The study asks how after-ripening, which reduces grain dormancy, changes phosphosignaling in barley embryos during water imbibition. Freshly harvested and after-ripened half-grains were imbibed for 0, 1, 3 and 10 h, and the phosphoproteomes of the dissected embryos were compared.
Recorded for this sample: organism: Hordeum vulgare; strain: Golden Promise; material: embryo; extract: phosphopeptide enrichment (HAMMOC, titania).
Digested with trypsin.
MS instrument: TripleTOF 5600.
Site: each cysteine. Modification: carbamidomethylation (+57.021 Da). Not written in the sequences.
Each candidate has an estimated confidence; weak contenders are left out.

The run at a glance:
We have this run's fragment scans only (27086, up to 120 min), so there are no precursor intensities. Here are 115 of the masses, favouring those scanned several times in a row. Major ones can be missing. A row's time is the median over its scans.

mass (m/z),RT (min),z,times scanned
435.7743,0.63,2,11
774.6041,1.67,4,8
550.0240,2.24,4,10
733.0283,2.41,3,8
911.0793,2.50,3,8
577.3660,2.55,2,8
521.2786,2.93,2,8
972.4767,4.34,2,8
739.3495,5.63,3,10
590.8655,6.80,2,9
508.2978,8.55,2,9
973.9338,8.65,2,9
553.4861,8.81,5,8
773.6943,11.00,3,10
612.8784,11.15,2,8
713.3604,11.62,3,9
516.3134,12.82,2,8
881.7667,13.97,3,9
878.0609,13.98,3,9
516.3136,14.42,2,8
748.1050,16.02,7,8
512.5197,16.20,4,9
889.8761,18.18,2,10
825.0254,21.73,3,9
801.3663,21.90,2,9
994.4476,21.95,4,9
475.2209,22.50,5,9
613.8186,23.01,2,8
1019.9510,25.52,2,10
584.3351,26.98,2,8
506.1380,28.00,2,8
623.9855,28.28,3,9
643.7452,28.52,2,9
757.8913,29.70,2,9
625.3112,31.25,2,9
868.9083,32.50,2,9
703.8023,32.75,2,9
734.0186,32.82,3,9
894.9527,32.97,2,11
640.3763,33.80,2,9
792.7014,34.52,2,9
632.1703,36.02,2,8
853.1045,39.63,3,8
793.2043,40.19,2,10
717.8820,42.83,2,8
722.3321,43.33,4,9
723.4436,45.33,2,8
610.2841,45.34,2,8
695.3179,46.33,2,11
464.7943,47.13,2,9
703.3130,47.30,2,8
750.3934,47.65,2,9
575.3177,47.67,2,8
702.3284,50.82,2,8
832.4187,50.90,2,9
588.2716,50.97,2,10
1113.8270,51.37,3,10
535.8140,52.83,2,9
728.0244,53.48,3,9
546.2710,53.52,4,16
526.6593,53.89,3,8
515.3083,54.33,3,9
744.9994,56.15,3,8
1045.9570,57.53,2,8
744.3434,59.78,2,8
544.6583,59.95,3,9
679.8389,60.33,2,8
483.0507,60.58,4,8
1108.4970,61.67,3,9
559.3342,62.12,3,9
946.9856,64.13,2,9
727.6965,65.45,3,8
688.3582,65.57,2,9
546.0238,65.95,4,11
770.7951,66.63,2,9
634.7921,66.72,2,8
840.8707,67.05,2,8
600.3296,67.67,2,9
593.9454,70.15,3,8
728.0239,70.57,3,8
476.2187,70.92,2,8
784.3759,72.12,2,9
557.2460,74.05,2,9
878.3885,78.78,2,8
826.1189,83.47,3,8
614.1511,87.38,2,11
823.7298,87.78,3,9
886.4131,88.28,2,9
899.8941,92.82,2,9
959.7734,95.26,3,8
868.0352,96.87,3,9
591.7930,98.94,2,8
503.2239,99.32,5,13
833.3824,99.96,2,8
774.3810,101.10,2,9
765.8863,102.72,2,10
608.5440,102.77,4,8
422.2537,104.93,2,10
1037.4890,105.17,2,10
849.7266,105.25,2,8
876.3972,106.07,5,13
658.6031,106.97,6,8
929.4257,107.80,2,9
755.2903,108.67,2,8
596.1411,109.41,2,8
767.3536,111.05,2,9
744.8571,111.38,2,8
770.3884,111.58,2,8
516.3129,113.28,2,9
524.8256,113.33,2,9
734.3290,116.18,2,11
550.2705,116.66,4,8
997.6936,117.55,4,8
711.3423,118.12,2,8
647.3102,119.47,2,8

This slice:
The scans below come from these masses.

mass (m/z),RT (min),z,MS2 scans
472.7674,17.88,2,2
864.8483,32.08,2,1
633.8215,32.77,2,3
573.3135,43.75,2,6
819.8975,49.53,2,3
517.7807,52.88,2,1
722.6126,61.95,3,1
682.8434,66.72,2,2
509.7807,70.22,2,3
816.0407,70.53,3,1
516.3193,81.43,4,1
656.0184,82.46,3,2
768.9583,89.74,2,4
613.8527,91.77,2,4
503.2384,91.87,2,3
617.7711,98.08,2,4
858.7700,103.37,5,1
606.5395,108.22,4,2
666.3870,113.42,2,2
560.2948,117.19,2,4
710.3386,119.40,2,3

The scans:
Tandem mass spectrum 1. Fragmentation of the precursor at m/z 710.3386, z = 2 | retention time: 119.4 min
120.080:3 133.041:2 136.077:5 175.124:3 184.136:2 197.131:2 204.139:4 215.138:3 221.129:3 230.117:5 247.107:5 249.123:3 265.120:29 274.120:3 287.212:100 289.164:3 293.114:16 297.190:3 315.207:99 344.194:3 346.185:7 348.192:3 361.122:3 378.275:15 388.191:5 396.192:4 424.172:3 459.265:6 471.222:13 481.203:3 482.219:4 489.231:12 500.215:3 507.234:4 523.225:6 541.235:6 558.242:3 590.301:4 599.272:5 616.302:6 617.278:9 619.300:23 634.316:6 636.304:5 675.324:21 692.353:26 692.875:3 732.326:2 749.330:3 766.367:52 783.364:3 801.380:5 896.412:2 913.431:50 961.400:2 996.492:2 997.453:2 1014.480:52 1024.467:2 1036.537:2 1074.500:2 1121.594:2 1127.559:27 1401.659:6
Matches:
1. EYLTFFCLGNR, 0.99
Fragment ions: 120.080 = Imm-F, 133.041 = Imm-C(cam), 136.077 = Imm-Y, 215.138 = internal-LT, 221.129 = internal-TF-CO, 249.123 = internal-TF, 265.120 = a2, 274.120 = internal-CL, 289.164 = y2, 293.114 = b2, 346.185 = y3, 388.191 = b3-H2O, 396.192 = internal-TFF, 459.265 = y4, 489.231 = b4-H2O, 619.300 = y5, 636.304 = b5-H2O, 749.330 = y6-NH3, 766.367 = y6, 783.364 = b6-H2O, 801.380 = b6, 896.412 = y7-NH3, 913.431 = y7, 961.400 = b7, 997.453 = y8-NH3, 1014.480 = y8, 1074.500 = b8, 1127.559 = y9

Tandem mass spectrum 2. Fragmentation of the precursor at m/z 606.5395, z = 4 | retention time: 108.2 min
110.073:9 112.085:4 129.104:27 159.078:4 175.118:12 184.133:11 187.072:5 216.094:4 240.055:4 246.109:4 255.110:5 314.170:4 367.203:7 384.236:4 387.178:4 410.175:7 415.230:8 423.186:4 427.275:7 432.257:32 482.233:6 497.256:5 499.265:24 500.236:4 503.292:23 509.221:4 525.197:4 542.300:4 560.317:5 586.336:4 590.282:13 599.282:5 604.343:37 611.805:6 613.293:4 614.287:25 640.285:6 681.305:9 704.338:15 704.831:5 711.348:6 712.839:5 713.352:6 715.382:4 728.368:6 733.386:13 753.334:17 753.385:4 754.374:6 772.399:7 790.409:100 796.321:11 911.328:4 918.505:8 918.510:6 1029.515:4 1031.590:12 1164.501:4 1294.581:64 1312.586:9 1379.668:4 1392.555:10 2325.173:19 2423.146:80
Matches:
1. LGGRDDRPGS[+79.9663]ADDLKGETAGSLR, 0.99
Fragment ions: 159.078 = internal-AD-CO, 175.118 = y1, 187.072 = internal-AD, 367.203 = b4-NH3, 384.236 = b4, 415.230 = y4-NH3, 432.257 = y4, 482.233 = b5-NH3, 497.256 = b10-H3PO4^2+, 499.265 = b5, 503.292 = y5, 586.336 = y6-H2O, 590.282 = b12-H3PO4^2+, 604.343 = y6, 614.287 = b6, 704.338 = b14-H3PO4^2+, 715.382 = y7-H2O, 733.386 = y7, 753.334 = b14^2+, 772.399 = y8-H2O, 790.409 = y8, 918.505 = y9, 1031.590 = y10, 1294.581 = b13-H3PO4, 1392.555 = b13, 2423.146 = p

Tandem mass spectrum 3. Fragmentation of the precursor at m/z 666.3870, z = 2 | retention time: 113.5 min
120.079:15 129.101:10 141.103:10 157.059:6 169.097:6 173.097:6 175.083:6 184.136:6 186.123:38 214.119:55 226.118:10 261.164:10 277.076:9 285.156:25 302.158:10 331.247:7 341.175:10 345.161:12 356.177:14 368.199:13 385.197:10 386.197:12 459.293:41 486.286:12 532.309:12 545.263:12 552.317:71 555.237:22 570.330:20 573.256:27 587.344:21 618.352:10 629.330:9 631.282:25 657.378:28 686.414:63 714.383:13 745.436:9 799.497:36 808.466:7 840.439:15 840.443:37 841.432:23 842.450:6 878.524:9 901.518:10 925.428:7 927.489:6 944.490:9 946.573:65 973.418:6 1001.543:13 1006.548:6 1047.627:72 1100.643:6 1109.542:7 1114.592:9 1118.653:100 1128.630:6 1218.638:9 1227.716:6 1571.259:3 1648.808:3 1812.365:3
Matches:
1. NVATFLVQAGLAK, 0.50
2. NVATFLVQAGIAK, 0.50
These differ only by I and L, which have the same mass.
Fragment ions for the first candidate: 120.079 = Imm-F, 129.101 = y1-H2O, 186.123 = a2, 214.119 = b2, 285.156 = b3, 368.199 = b4-H2O, 386.197 = b4, 459.293 = y5, 570.330 = y6-NH3, 587.344 = y6, 629.330 = b6-NH3, 657.378 = p-H2O^2+, 686.414 = y7, 745.436 = b7, 799.497 = y8, 927.489 = b9-NH3, 946.573 = y9, 1001.543 = b10, 1047.627 = y10, 1100.643 = y11-H2O, 1118.653 = y11

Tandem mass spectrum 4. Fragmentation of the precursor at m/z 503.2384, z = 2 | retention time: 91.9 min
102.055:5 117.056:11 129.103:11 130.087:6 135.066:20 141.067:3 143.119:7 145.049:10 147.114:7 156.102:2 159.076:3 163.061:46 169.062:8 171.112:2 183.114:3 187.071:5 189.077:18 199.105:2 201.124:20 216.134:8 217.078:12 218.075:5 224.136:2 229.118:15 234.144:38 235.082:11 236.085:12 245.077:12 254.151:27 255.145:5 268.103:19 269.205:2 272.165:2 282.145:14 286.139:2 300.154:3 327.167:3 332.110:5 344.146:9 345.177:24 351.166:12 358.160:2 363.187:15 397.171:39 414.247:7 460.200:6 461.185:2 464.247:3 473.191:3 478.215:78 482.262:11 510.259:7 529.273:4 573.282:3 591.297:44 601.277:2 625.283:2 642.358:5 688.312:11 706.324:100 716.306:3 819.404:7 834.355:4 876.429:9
Matches:
1. EGIDIDESK, 0.99
Fragment ions: 102.055 = a1, 129.103 = y1-H2O, 130.087 = y1-NH3, 143.119 = internal-GI-CO, 147.114 = y1, 159.076 = a2, 169.062 = b2-H2O, 171.112 = internal-GI, 187.071 = b2, 201.124 = internal-ID-CO, 216.134 = y2-H2O, 229.118 = internal-ID, 234.144 = y2, 245.077 = internal-DE, 282.145 = b3-H2O, 286.139 = internal-GID, 300.154 = b3, 332.110 = internal-DES, 344.146 = internal-DID, 345.177 = y3-H2O, 358.160 = internal-IDE, 363.187 = y3, 397.171 = b4-H2O, 460.200 = y4-H2O, 461.185 = y4-NH3, 473.191 = internal-DIDE, 478.215 = y4, 510.259 = b5-H2O, 573.282 = y5-H2O, 591.297 = y5, 625.283 = b6-H2O, 688.312 = y6-H2O, 706.324 = y6, 819.404 = y7, 876.429 = y8

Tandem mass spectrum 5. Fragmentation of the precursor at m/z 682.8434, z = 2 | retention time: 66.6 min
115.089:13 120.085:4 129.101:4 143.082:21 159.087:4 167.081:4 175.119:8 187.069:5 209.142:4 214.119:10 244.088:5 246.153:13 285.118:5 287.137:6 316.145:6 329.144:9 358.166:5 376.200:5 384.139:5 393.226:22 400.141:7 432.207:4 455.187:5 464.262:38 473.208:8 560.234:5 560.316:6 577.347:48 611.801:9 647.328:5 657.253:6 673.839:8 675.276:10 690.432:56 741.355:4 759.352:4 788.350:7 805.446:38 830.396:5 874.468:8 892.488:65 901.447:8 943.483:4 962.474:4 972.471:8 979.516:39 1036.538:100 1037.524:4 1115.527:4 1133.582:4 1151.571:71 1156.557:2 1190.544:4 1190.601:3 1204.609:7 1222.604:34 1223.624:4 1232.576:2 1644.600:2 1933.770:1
Matches:
1. AAADGSSDILAFAR, 0.99
Fragment ions: 143.082 = b2, 175.119 = y1, 214.119 = b3, 246.153 = y2, 329.144 = b4, 376.200 = y3-NH3, 393.226 = y3, 455.187 = b6-H2O, 464.262 = y4, 473.208 = b6, 560.234 = b7, 560.316 = y5-NH3, 577.347 = y5, 611.801 = y12^2+, 647.328 = y13^2+, 657.253 = b8-H2O, 673.839 = p-H2O^2+, 690.432 = y6, 788.350 = b9, 805.446 = y7, 874.468 = y8-H2O, 892.488 = y8, 972.471 = b11, 979.516 = y9, 1036.538 = y10, 1151.571 = y11, 1204.609 = y12-H2O, 1222.604 = y12

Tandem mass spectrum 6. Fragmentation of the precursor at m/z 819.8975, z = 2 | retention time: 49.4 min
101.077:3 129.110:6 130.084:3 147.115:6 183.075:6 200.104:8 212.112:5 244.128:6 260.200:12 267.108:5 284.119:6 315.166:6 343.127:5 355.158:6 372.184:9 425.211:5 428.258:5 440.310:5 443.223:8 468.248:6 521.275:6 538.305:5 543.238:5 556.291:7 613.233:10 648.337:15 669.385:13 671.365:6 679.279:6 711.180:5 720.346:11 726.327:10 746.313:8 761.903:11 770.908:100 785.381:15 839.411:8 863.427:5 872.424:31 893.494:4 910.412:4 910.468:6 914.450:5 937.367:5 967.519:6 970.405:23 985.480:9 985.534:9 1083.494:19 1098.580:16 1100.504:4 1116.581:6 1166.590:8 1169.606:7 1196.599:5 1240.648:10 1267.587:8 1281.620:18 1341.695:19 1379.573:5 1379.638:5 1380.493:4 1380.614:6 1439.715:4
Matches:
1. AQTAALISHGS[+79.9663]FDLK, 0.99
Fragment ions: 130.084 = y1-NH3, 147.115 = y1, 183.075 = b2-NH3, 200.104 = b2, 244.128 = internal-TAA, 260.200 = y2, 284.119 = b3-NH3, 355.158 = b4-NH3, 372.184 = b4, 425.211 = b5-H2O, 443.223 = b5, 538.305 = b6-H2O, 648.337 = y6-H3PO4, 669.385 = b7, 671.365 = y13-H3PO4^2+, 720.346 = y13^2+, 746.313 = y6, 770.908 = p-H3PO4^2+, 785.381 = y7-H3PO4, 872.424 = y8-H3PO4, 893.494 = b9, 970.405 = y8, 1083.494 = y9, 1098.580 = y10-H3PO4, 1166.590 = b12-H3PO4, 1240.648 = y12-H3PO4, 1267.587 = y11, 1281.620 = b13-H3PO4, 1341.695 = y13-H3PO4, 1379.573 = b13, 1439.715 = y13

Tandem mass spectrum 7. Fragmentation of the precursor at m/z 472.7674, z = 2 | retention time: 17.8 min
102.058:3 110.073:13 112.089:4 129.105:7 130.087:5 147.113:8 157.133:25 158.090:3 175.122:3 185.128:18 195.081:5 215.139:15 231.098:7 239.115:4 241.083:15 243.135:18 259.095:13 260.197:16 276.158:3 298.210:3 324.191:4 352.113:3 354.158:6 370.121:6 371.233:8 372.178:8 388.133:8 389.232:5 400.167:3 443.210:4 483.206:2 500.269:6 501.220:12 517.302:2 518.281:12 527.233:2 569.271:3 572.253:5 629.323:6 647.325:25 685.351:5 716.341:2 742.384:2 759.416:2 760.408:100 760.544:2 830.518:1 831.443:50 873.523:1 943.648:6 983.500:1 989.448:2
Matches:
1. LALEEEIK, 0.99
Fragment ions: 130.087 = y1-NH3, 147.113 = y1, 157.133 = a2, 185.128 = b2, 215.139 = internal-LE-CO, 243.135 = internal-LE, 260.197 = y2, 298.210 = b3, 370.121 = internal-EEE-H2O, 371.233 = y3-H2O, 372.178 = internal-LEE, 388.133 = internal-EEE, 443.210 = internal-ALEE, 500.269 = y4-H2O, 501.220 = internal-LEEE, 518.281 = y4, 629.323 = y5-H2O, 647.325 = y5, 760.408 = y6, 831.443 = y7

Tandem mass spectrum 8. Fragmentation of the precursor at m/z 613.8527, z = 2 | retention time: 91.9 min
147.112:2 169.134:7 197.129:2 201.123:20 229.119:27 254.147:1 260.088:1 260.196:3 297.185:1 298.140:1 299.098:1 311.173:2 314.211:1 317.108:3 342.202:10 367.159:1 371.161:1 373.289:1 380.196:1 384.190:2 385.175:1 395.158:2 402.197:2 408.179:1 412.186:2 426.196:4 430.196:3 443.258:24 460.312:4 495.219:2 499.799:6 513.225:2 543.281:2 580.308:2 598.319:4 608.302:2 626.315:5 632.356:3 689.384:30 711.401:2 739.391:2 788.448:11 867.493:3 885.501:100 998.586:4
Matches:
1. DLLPVGGDSLLK, 0.99
Fragment ions: 147.112 = y1, 169.134 = internal-PV-CO, 197.129 = internal-PV, 201.123 = a2, 229.119 = b2, 254.147 = internal-PVG, 260.088 = internal-GDS, 260.196 = y2, 311.173 = internal-PVGG, 314.211 = a3, 317.108 = internal-GGDS, 342.202 = b3, 426.196 = internal-PVGGD, 443.258 = y9^2+, 460.312 = y4, 499.799 = y10^2+, 513.225 = internal-PVGGDS, 632.356 = y6, 689.384 = y7, 788.448 = y8, 867.493 = y9-H2O, 885.501 = y9, 998.586 = y10

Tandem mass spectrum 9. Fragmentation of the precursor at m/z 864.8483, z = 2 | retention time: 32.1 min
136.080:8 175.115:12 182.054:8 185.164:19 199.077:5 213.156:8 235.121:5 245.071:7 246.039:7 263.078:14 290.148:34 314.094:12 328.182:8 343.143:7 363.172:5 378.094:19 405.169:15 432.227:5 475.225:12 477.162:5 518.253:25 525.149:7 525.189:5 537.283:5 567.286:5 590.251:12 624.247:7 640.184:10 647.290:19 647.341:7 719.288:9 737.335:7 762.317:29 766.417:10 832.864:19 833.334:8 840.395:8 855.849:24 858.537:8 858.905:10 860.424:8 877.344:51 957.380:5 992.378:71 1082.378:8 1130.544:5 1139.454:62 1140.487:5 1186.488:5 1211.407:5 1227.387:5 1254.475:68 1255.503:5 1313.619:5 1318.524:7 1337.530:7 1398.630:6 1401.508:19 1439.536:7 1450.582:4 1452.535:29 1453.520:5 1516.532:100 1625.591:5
Matches:
1. IVDM[+15.9949]DFDDDELDDR, 0.99
Fragment ions: 175.115 = y1, 185.164 = a2, 213.156 = b2, 290.148 = y2, 328.182 = b3, 378.094 = internal-DM[+15.9949]D, 405.169 = y3, 475.225 = b4, 477.162 = internal-VDM[+15.9949]D, 518.253 = y4, 590.251 = b5, 647.290 = y5, 719.288 = b6-H2O, 762.317 = y6, 855.849 = p-H2O^2+, 877.344 = y7, 992.378 = y8, 1082.378 = b9, 1139.454 = y9, 1254.475 = y10, 1401.508 = y11, 1439.536 = b12, 1452.535 = y12-CH4SO, 1516.532 = y12

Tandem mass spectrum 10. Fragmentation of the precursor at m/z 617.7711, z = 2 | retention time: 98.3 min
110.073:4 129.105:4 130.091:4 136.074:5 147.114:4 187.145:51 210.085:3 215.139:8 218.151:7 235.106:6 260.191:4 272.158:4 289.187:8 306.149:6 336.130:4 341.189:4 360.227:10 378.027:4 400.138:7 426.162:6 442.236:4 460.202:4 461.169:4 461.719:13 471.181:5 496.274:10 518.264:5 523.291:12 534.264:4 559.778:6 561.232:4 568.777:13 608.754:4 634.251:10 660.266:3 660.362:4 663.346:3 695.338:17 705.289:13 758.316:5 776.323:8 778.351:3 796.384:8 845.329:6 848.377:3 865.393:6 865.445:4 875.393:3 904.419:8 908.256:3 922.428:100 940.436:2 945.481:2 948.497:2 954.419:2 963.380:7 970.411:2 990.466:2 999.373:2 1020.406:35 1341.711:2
Matches:
1. TLGS[+79.9663]TGDYAAAK, 0.99
Fragment ions: 136.074 = Imm-Y, 147.114 = y1, 187.145 = a2, 215.139 = b2, 218.151 = y2, 235.106 = internal-YA, 272.158 = b3, 289.187 = y3, 360.227 = y4, 442.236 = b5-H3PO4, 461.719 = y10-H3PO4^2+, 518.264 = y11-H3PO4^2+, 523.291 = y5, 568.777 = p-H3PO4^2+, 695.338 = y7, 796.384 = y8, 848.377 = b9-H3PO4, 865.393 = y9-H3PO4, 922.428 = y10-H3PO4, 963.380 = y9, 990.466 = b11-H3PO4, 999.373 = b10-H2O, 1020.406 = y10

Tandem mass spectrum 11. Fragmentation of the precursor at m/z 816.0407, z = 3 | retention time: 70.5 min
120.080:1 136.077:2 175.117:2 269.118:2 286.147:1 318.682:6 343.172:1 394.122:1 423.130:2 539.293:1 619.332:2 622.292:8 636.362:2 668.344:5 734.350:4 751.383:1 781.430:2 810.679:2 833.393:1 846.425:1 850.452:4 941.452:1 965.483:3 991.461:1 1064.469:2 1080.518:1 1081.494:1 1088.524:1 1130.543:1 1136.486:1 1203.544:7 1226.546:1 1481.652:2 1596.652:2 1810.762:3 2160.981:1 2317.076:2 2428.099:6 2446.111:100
Matches:
1. ERGPVEICFDYDDVDAAYRR, 0.99
Fragment ions: 120.080 = Imm-F, 136.077 = Imm-Y, 175.117 = y1, 286.147 = b2, 318.682 = y5^2+, 343.172 = b3, 394.122 = internal-DYD, 539.293 = b5, 619.332 = y5-NH3, 622.292 = y10^2+, 636.362 = y5, 668.344 = b6, 734.350 = y6-NH3, 751.383 = y6, 781.430 = b7, 850.452 = y7, 941.452 = b8, 965.483 = y8, 1080.518 = y9, 1088.524 = b9, 1136.486 = b19^2+, 1203.544 = b10, 1226.546 = y10-NH3, 1481.652 = b12, 1596.652 = b13, 1810.762 = b15, 2160.981 = y18, 2317.076 = y19, 2446.111 = p

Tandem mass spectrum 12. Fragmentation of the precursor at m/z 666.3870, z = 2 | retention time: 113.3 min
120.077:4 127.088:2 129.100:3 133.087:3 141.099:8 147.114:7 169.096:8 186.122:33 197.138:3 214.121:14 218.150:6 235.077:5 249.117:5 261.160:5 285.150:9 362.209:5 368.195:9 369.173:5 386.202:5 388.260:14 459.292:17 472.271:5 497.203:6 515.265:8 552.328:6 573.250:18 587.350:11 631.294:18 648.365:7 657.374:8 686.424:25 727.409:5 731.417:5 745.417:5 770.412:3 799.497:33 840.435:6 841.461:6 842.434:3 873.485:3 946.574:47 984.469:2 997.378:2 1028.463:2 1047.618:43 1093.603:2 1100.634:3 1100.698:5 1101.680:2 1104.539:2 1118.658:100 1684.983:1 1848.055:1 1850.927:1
Matches:
1. NVATFLVQAGLAK, 0.50
2. NVATFLVQAGIAK, 0.50
These differ only by I and L, which have the same mass.
Fragment ions for the first candidate: 147.114 = y1, 186.122 = a2, 214.121 = b2, 218.150 = y2, 261.160 = internal-FL, 285.150 = b3, 362.209 = internal-TFL, 368.195 = b4-H2O, 369.173 = b4-NH3, 386.202 = b4, 388.260 = y4, 459.292 = y5, 515.265 = b5-H2O, 587.350 = y6, 657.374 = p-H2O^2+, 686.424 = y7, 727.409 = b7-H2O, 745.417 = b7, 799.497 = y8, 873.485 = b8, 946.574 = y9, 1047.618 = y10, 1100.634 = y11-H2O, 1118.658 = y11

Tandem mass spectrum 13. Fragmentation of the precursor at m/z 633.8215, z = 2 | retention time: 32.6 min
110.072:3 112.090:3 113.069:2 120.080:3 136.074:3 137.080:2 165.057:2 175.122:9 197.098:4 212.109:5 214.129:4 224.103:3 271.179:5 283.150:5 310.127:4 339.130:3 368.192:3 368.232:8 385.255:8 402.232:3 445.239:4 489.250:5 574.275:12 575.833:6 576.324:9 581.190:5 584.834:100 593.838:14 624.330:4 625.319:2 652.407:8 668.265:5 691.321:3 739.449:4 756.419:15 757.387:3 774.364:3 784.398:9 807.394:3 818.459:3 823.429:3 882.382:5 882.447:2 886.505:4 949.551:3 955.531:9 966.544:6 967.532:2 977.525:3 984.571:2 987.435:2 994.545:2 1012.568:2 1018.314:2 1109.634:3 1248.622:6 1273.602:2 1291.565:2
Matches:
1. RGS[+79.9663]FSGPIPLR, 0.99
Fragment ions: 120.080 = Imm-F, 175.122 = y1, 214.129 = b2, 271.179 = y2-NH3, 283.150 = b3-H3PO4, 368.232 = y3-NH3, 385.255 = y3, 574.275 = b6-H3PO4, 584.834 = p-H3PO4^2+, 625.319 = p-NH3^2+, 652.407 = y6, 739.449 = y7, 784.398 = b8-H3PO4, 882.382 = b8, 886.505 = y8, 955.531 = y9-H3PO4, 994.545 = b10-H3PO4, 1012.568 = y10-H3PO4

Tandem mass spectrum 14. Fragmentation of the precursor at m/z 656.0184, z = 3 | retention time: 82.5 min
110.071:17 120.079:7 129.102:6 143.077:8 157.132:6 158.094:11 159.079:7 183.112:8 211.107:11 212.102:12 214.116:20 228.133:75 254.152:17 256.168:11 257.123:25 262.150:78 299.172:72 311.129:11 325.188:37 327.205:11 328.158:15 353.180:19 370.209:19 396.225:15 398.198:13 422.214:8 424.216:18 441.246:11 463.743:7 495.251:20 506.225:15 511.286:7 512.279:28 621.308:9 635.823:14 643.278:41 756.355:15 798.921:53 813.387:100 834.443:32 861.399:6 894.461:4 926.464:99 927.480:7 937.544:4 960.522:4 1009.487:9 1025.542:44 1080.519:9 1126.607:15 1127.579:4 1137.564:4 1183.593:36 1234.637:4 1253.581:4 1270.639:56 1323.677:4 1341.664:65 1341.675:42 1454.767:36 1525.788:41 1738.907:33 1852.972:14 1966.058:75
Matches:
1. LNAAAAIASGTVLGLHEDSR, 0.99
Fragment ions: 110.071 = Imm-H, 158.094 = y1-NH3, 211.107 = b2-NH3, 228.133 = b2, 257.123 = internal-NAA, 262.150 = y2, 299.172 = b3, 327.205 = internal-AAAI, 353.180 = b4-NH3, 370.209 = b4, 398.198 = y7-H2O^2+, 424.216 = b5-NH3, 441.246 = b5, 463.743 = y8^2+, 495.251 = b6-NH3, 506.225 = y4, 512.279 = b6, 635.823 = y12^2+, 643.278 = y5, 756.355 = y6, 798.921 = y16^2+, 813.387 = y7, 834.443 = y17^2+, 926.464 = y8, 1025.542 = y9, 1126.607 = y10, 1183.593 = y11, 1270.639 = y12, 1323.677 = y13-H2O, 1341.675 = y13, 1454.767 = y14, 1525.788 = y15, 1738.907 = y18, 1852.972 = y19

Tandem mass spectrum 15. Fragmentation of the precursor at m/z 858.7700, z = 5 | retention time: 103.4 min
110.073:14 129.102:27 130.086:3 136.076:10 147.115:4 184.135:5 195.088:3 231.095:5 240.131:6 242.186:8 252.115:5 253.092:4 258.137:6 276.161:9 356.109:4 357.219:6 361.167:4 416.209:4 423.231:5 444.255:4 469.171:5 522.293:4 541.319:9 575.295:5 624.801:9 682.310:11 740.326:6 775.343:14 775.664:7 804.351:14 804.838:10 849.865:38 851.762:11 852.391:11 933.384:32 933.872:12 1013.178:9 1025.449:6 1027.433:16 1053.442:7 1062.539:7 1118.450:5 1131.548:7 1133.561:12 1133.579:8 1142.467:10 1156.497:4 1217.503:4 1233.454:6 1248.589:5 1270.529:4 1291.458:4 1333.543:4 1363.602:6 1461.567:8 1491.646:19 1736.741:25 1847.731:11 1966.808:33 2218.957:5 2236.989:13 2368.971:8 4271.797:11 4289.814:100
Matches:
1. IKN[+0.9840]SIAGHGHDHDHGQDTGGSNSTEEDEDDAAMREAEVEK, 0.85
Fragment ions: 110.073 = Imm-H, 129.102 = y1-H2O, 130.086 = y1-NH3, 147.115 = y1, 195.088 = internal-GH, 242.186 = b2, 253.092 = internal-HD, 276.161 = y2, 357.219 = b3, 575.295 = y5, 624.801 = y11^2+, 682.310 = y12^2+, 775.343 = b23^3+, 804.351 = y14^2+, 933.384 = y16^2+, 1027.433 = y18^2+, 1053.442 = b21-NH3^2+, 1062.539 = y9, 1131.548 = b11, 1133.561 = y10, 1156.497 = y21^2+, 1248.589 = y11, 1333.543 = b26-NH3^2+, 1363.602 = y12, 1736.741 = y15, 1847.731 = y16-H2O, 1966.808 = y17, 2218.957 = b22-H2O, 2236.989 = b22, 2368.971 = y22, 4289.814 = p

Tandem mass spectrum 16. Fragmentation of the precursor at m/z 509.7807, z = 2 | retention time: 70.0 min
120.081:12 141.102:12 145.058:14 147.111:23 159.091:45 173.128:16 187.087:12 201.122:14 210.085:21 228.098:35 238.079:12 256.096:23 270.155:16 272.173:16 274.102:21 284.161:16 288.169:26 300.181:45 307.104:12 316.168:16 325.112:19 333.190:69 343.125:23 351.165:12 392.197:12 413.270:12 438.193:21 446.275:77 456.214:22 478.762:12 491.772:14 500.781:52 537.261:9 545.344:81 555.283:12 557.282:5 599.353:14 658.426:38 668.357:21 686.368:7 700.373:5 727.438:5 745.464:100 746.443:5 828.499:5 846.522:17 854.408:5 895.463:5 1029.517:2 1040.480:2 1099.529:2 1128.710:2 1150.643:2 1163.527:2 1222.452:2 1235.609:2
Matches:
1. DGTSLVLWK, 0.99
Fragment ions: 145.058 = a2, 147.111 = y1, 159.091 = Imm-W, 173.128 = internal-SL-CO, 201.122 = internal-SL, 256.096 = b3-H2O, 274.102 = b3, 316.168 = y2-NH3, 333.190 = y2, 343.125 = b4-H2O, 446.275 = y3, 456.214 = b5-H2O, 500.781 = p-H2O^2+, 545.344 = y4, 555.283 = b6-H2O, 658.426 = y5, 668.357 = b7-H2O, 686.368 = b7, 727.438 = y6-H2O, 745.464 = y6, 828.499 = y7-H2O

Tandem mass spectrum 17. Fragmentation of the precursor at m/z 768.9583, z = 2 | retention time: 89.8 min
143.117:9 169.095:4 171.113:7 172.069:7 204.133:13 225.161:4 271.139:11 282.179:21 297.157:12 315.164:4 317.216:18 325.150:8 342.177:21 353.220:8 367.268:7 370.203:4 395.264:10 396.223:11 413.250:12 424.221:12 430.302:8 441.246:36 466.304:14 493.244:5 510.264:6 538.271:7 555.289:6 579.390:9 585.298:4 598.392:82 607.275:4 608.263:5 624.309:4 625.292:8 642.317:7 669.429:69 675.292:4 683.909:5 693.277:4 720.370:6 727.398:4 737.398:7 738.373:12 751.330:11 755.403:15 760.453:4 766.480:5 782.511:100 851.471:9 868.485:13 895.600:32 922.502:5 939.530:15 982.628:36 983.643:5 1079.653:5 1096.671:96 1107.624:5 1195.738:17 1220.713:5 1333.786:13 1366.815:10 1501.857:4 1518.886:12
Matches:
1. AVGNVNSIIAPALIGK, 0.99
Fragment ions: 143.117 = a2, 169.095 = internal-AP, 171.113 = b2, 204.133 = y2, 271.139 = internal-VGN, 282.179 = internal-IAP, 297.157 = internal-NSI-H2O, 315.164 = internal-NSI, 317.216 = y3, 325.150 = b4-NH3, 342.177 = b4, 353.220 = internal-IAPA, 395.264 = internal-IIAP, 413.250 = a5, 424.221 = b5-NH3, 430.302 = y4, 441.246 = b5, 555.289 = b6, 598.392 = y6, 624.309 = b7-H2O, 625.292 = b7-NH3, 642.317 = b7, 669.429 = y7, 683.909 = y14^2+, 737.398 = b8-H2O, 738.373 = b8-NH3, 755.403 = b8, 760.453 = p-NH3^2+, 782.511 = y8, 851.471 = b9-NH3, 868.485 = b9, 895.600 = y9, 922.502 = b10-NH3, 939.530 = b10, 982.628 = y10, 1079.653 = y11-NH3, 1096.671 = y11, 1107.624 = b12, 1195.738 = y12, 1220.713 = b13, 1333.786 = b14, 1366.815 = y14

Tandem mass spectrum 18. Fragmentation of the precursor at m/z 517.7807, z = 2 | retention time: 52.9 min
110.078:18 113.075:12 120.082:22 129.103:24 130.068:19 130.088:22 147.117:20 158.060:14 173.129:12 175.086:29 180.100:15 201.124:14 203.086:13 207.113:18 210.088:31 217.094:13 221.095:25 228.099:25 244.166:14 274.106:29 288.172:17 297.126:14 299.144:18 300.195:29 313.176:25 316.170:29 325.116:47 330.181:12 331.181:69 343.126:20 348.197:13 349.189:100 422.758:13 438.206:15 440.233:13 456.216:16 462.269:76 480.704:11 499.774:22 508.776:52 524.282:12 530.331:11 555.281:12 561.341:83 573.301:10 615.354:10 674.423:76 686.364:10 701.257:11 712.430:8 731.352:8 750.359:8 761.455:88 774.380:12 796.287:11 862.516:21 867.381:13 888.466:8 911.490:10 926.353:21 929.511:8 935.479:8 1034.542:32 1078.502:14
Against scan 16, this peptide measures about 16.00 Da heavier. The peaks in common include scan 16's b3 and b7. Shifted by that mass: that scan's y2 to 349.189, y3 to 462.269, y4 to 561.341, y5 to 674.423, y6 to 761.455.
Matches:
1. DGTSLVLW[+15.9949]K, 0.75
Fragment ions: 129.103 = y1-H2O, 130.088 = y1-NH3, 173.129 = internal-SL-CO, 201.124 = internal-SL, 274.106 = b3, 343.126 = b4-H2O, 349.189 = y2, 422.758 = y7-H2O^2+, 456.216 = b5-H2O, 462.269 = y3, 508.776 = p-H2O^2+, 555.281 = b6-H2O, 561.341 = y4, 674.423 = y5, 686.364 = b7, 761.455 = y6, 862.516 = y7

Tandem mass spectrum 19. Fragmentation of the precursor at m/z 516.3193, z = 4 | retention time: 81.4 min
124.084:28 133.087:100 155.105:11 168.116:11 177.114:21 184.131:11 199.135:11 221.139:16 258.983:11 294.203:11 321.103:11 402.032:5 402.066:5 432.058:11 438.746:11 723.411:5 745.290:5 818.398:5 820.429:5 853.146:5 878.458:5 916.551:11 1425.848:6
Matches: no confident match

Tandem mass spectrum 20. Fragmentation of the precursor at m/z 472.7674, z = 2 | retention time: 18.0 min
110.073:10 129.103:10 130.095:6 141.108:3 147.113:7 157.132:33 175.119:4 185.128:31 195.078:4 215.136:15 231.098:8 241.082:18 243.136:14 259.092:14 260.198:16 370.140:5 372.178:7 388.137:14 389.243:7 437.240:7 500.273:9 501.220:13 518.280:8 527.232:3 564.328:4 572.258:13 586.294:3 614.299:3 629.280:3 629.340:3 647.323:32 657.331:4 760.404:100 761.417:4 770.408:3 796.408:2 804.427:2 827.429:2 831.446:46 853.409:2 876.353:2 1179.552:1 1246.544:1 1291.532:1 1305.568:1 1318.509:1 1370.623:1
Same precursor as scan 7 and at about the same time. The peaks in common include that scan's b2, y1, y2, y4, y5, y6 and y7.
Matches:
1. LALEEEIK, 0.99
Fragment ions: 129.103 = y1-H2O, 147.113 = y1, 157.132 = a2, 185.128 = b2, 231.098 = internal-EE-CO, 241.082 = internal-EE-H2O, 243.136 = internal-LE, 259.092 = internal-EE, 260.198 = y2, 372.178 = internal-LEE, 388.137 = internal-EEE, 389.243 = y3, 500.273 = y4-H2O, 501.220 = internal-LEEE, 518.280 = y4, 647.323 = y5, 760.404 = y6, 831.446 = y7

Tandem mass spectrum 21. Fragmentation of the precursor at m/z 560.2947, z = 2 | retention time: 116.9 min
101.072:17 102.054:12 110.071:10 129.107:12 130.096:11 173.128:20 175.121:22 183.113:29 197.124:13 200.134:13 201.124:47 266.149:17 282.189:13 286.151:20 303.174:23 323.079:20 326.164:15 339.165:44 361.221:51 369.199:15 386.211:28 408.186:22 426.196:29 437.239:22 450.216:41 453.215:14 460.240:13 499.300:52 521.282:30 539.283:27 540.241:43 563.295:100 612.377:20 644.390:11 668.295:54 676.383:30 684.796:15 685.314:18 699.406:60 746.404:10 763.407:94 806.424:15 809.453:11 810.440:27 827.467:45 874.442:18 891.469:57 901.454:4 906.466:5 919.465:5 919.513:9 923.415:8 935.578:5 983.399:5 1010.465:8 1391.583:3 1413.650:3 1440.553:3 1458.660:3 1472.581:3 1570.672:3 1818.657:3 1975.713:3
Matches:
1. EVQSILM[+15.9949]QR, 0.99
Fragment ions: 101.072 = Imm-Q, 102.054 = a1, 175.121 = y1, 201.124 = a2, 286.151 = y2-NH3, 303.174 = y2, 339.165 = b3-H2O, 386.211 = y3-CH4SO, 426.196 = b4-H2O, 437.239 = y7-H2O^2+, 450.216 = y3, 499.300 = y4-CH4SO, 539.283 = b5-H2O, 563.295 = y4, 612.377 = y5-CH4SO, 676.383 = y5, 763.407 = y6, 827.467 = y7-CH4SO, 874.442 = y7-NH3, 891.469 = y7

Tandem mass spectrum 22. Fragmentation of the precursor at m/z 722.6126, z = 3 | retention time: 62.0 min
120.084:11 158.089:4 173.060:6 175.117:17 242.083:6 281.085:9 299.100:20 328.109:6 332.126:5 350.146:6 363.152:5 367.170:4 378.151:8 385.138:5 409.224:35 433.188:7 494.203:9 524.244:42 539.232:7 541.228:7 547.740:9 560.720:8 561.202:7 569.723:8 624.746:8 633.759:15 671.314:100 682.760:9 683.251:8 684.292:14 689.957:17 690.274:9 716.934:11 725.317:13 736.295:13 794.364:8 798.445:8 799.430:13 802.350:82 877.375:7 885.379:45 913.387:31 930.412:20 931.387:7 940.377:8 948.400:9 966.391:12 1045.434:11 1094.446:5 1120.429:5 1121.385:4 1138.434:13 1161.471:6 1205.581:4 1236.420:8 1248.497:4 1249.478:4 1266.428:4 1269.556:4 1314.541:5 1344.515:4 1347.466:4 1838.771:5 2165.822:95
Matches:
1. GDGS[+79.9663]PSRDGPDDQMFDSFR, 0.99
Fragment ions: 175.117 = y1, 299.100 = b4-H3PO4, 385.138 = internal-DGPD, 409.224 = y3, 524.244 = y4, 561.202 = b11^2+, 569.723 = b12-H3PO4^2+, 633.759 = b13-H3PO4^2+, 671.314 = y5, 689.957 = p-H3PO4^3+, 716.934 = p-NH3^3+, 802.350 = y6, 885.379 = y15^2+, 913.387 = y7-NH3, 930.412 = y7, 948.400 = y17-H3PO4^2+, 1045.434 = y8, 1121.385 = b11, 1138.434 = b12-H3PO4, 1236.420 = b12, 1314.541 = y11, 1347.466 = b13-NH3, 1838.771 = y16-H3PO4, 2165.822 = p

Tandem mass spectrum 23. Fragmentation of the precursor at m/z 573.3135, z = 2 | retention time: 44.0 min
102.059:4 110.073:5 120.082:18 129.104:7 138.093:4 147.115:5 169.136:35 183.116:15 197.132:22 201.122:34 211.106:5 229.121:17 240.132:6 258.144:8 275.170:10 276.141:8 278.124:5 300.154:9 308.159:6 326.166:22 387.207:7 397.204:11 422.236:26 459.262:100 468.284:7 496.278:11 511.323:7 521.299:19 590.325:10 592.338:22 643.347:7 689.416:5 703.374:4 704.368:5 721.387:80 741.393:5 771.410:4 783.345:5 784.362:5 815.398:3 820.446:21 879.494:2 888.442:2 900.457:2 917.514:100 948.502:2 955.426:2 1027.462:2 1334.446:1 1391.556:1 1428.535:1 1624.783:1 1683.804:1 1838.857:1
Matches:
1. EVPVEAVFQK, 0.99
Fragment ions: 120.082 = Imm-F, 147.115 = y1, 201.122 = a2, 211.106 = b2-H2O, 229.121 = b2, 258.144 = y2-NH3, 275.170 = y2, 300.154 = internal-VEA, 308.159 = b3-H2O, 326.166 = b3, 397.204 = internal-PVEA, 422.236 = y3, 459.262 = y8^2+, 496.278 = internal-PVEAV, 521.299 = y4, 592.338 = y5, 643.347 = internal-PVEAVF, 703.374 = y6-H2O, 704.368 = y6-NH3, 721.387 = y6, 820.446 = y7, 917.514 = y8

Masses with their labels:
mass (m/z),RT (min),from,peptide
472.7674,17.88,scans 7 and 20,LALEEEIK
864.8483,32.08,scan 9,IVDM[+15.9949]DFDDDELDDR
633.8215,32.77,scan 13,RGS[+79.9663]FSGPIPLR
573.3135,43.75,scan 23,EVPVEAVFQK
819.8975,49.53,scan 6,AQTAALISHGS[+79.9663]FDLK
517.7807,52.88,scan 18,DGTSLVLW[+15.9949]K (uncertain)
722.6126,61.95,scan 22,GDGS[+79.9663]PSRDGPDDQMFDSFR
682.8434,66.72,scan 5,AAADGSSDILAFAR
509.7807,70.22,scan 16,DGTSLVLWK
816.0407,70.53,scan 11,ERGPVEICFDYDDVDAAYRR
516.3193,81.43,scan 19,not assigned
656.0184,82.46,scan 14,LNAAAAIASGTVLGLHEDSR
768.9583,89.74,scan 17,AVGNVNSIIAPALIGK
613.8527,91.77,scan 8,DLLPVGGDSLLK
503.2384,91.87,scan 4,EGIDIDESK
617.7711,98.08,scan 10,TLGS[+79.9663]TGDYAAAK
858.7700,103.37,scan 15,IKN[+0.9840]SIAGHGHDHDHGQDTGGSNSTEEDEDDAAMREAEVEK
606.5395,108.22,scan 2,LGGRDDRPGS[+79.9663]ADDLKGETAGSLR
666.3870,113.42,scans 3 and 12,NVATFLVQAGLAK (I or L uncertain)
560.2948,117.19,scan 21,EVQSILM[+15.9949]QR
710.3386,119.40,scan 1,EYLTFFCLGNR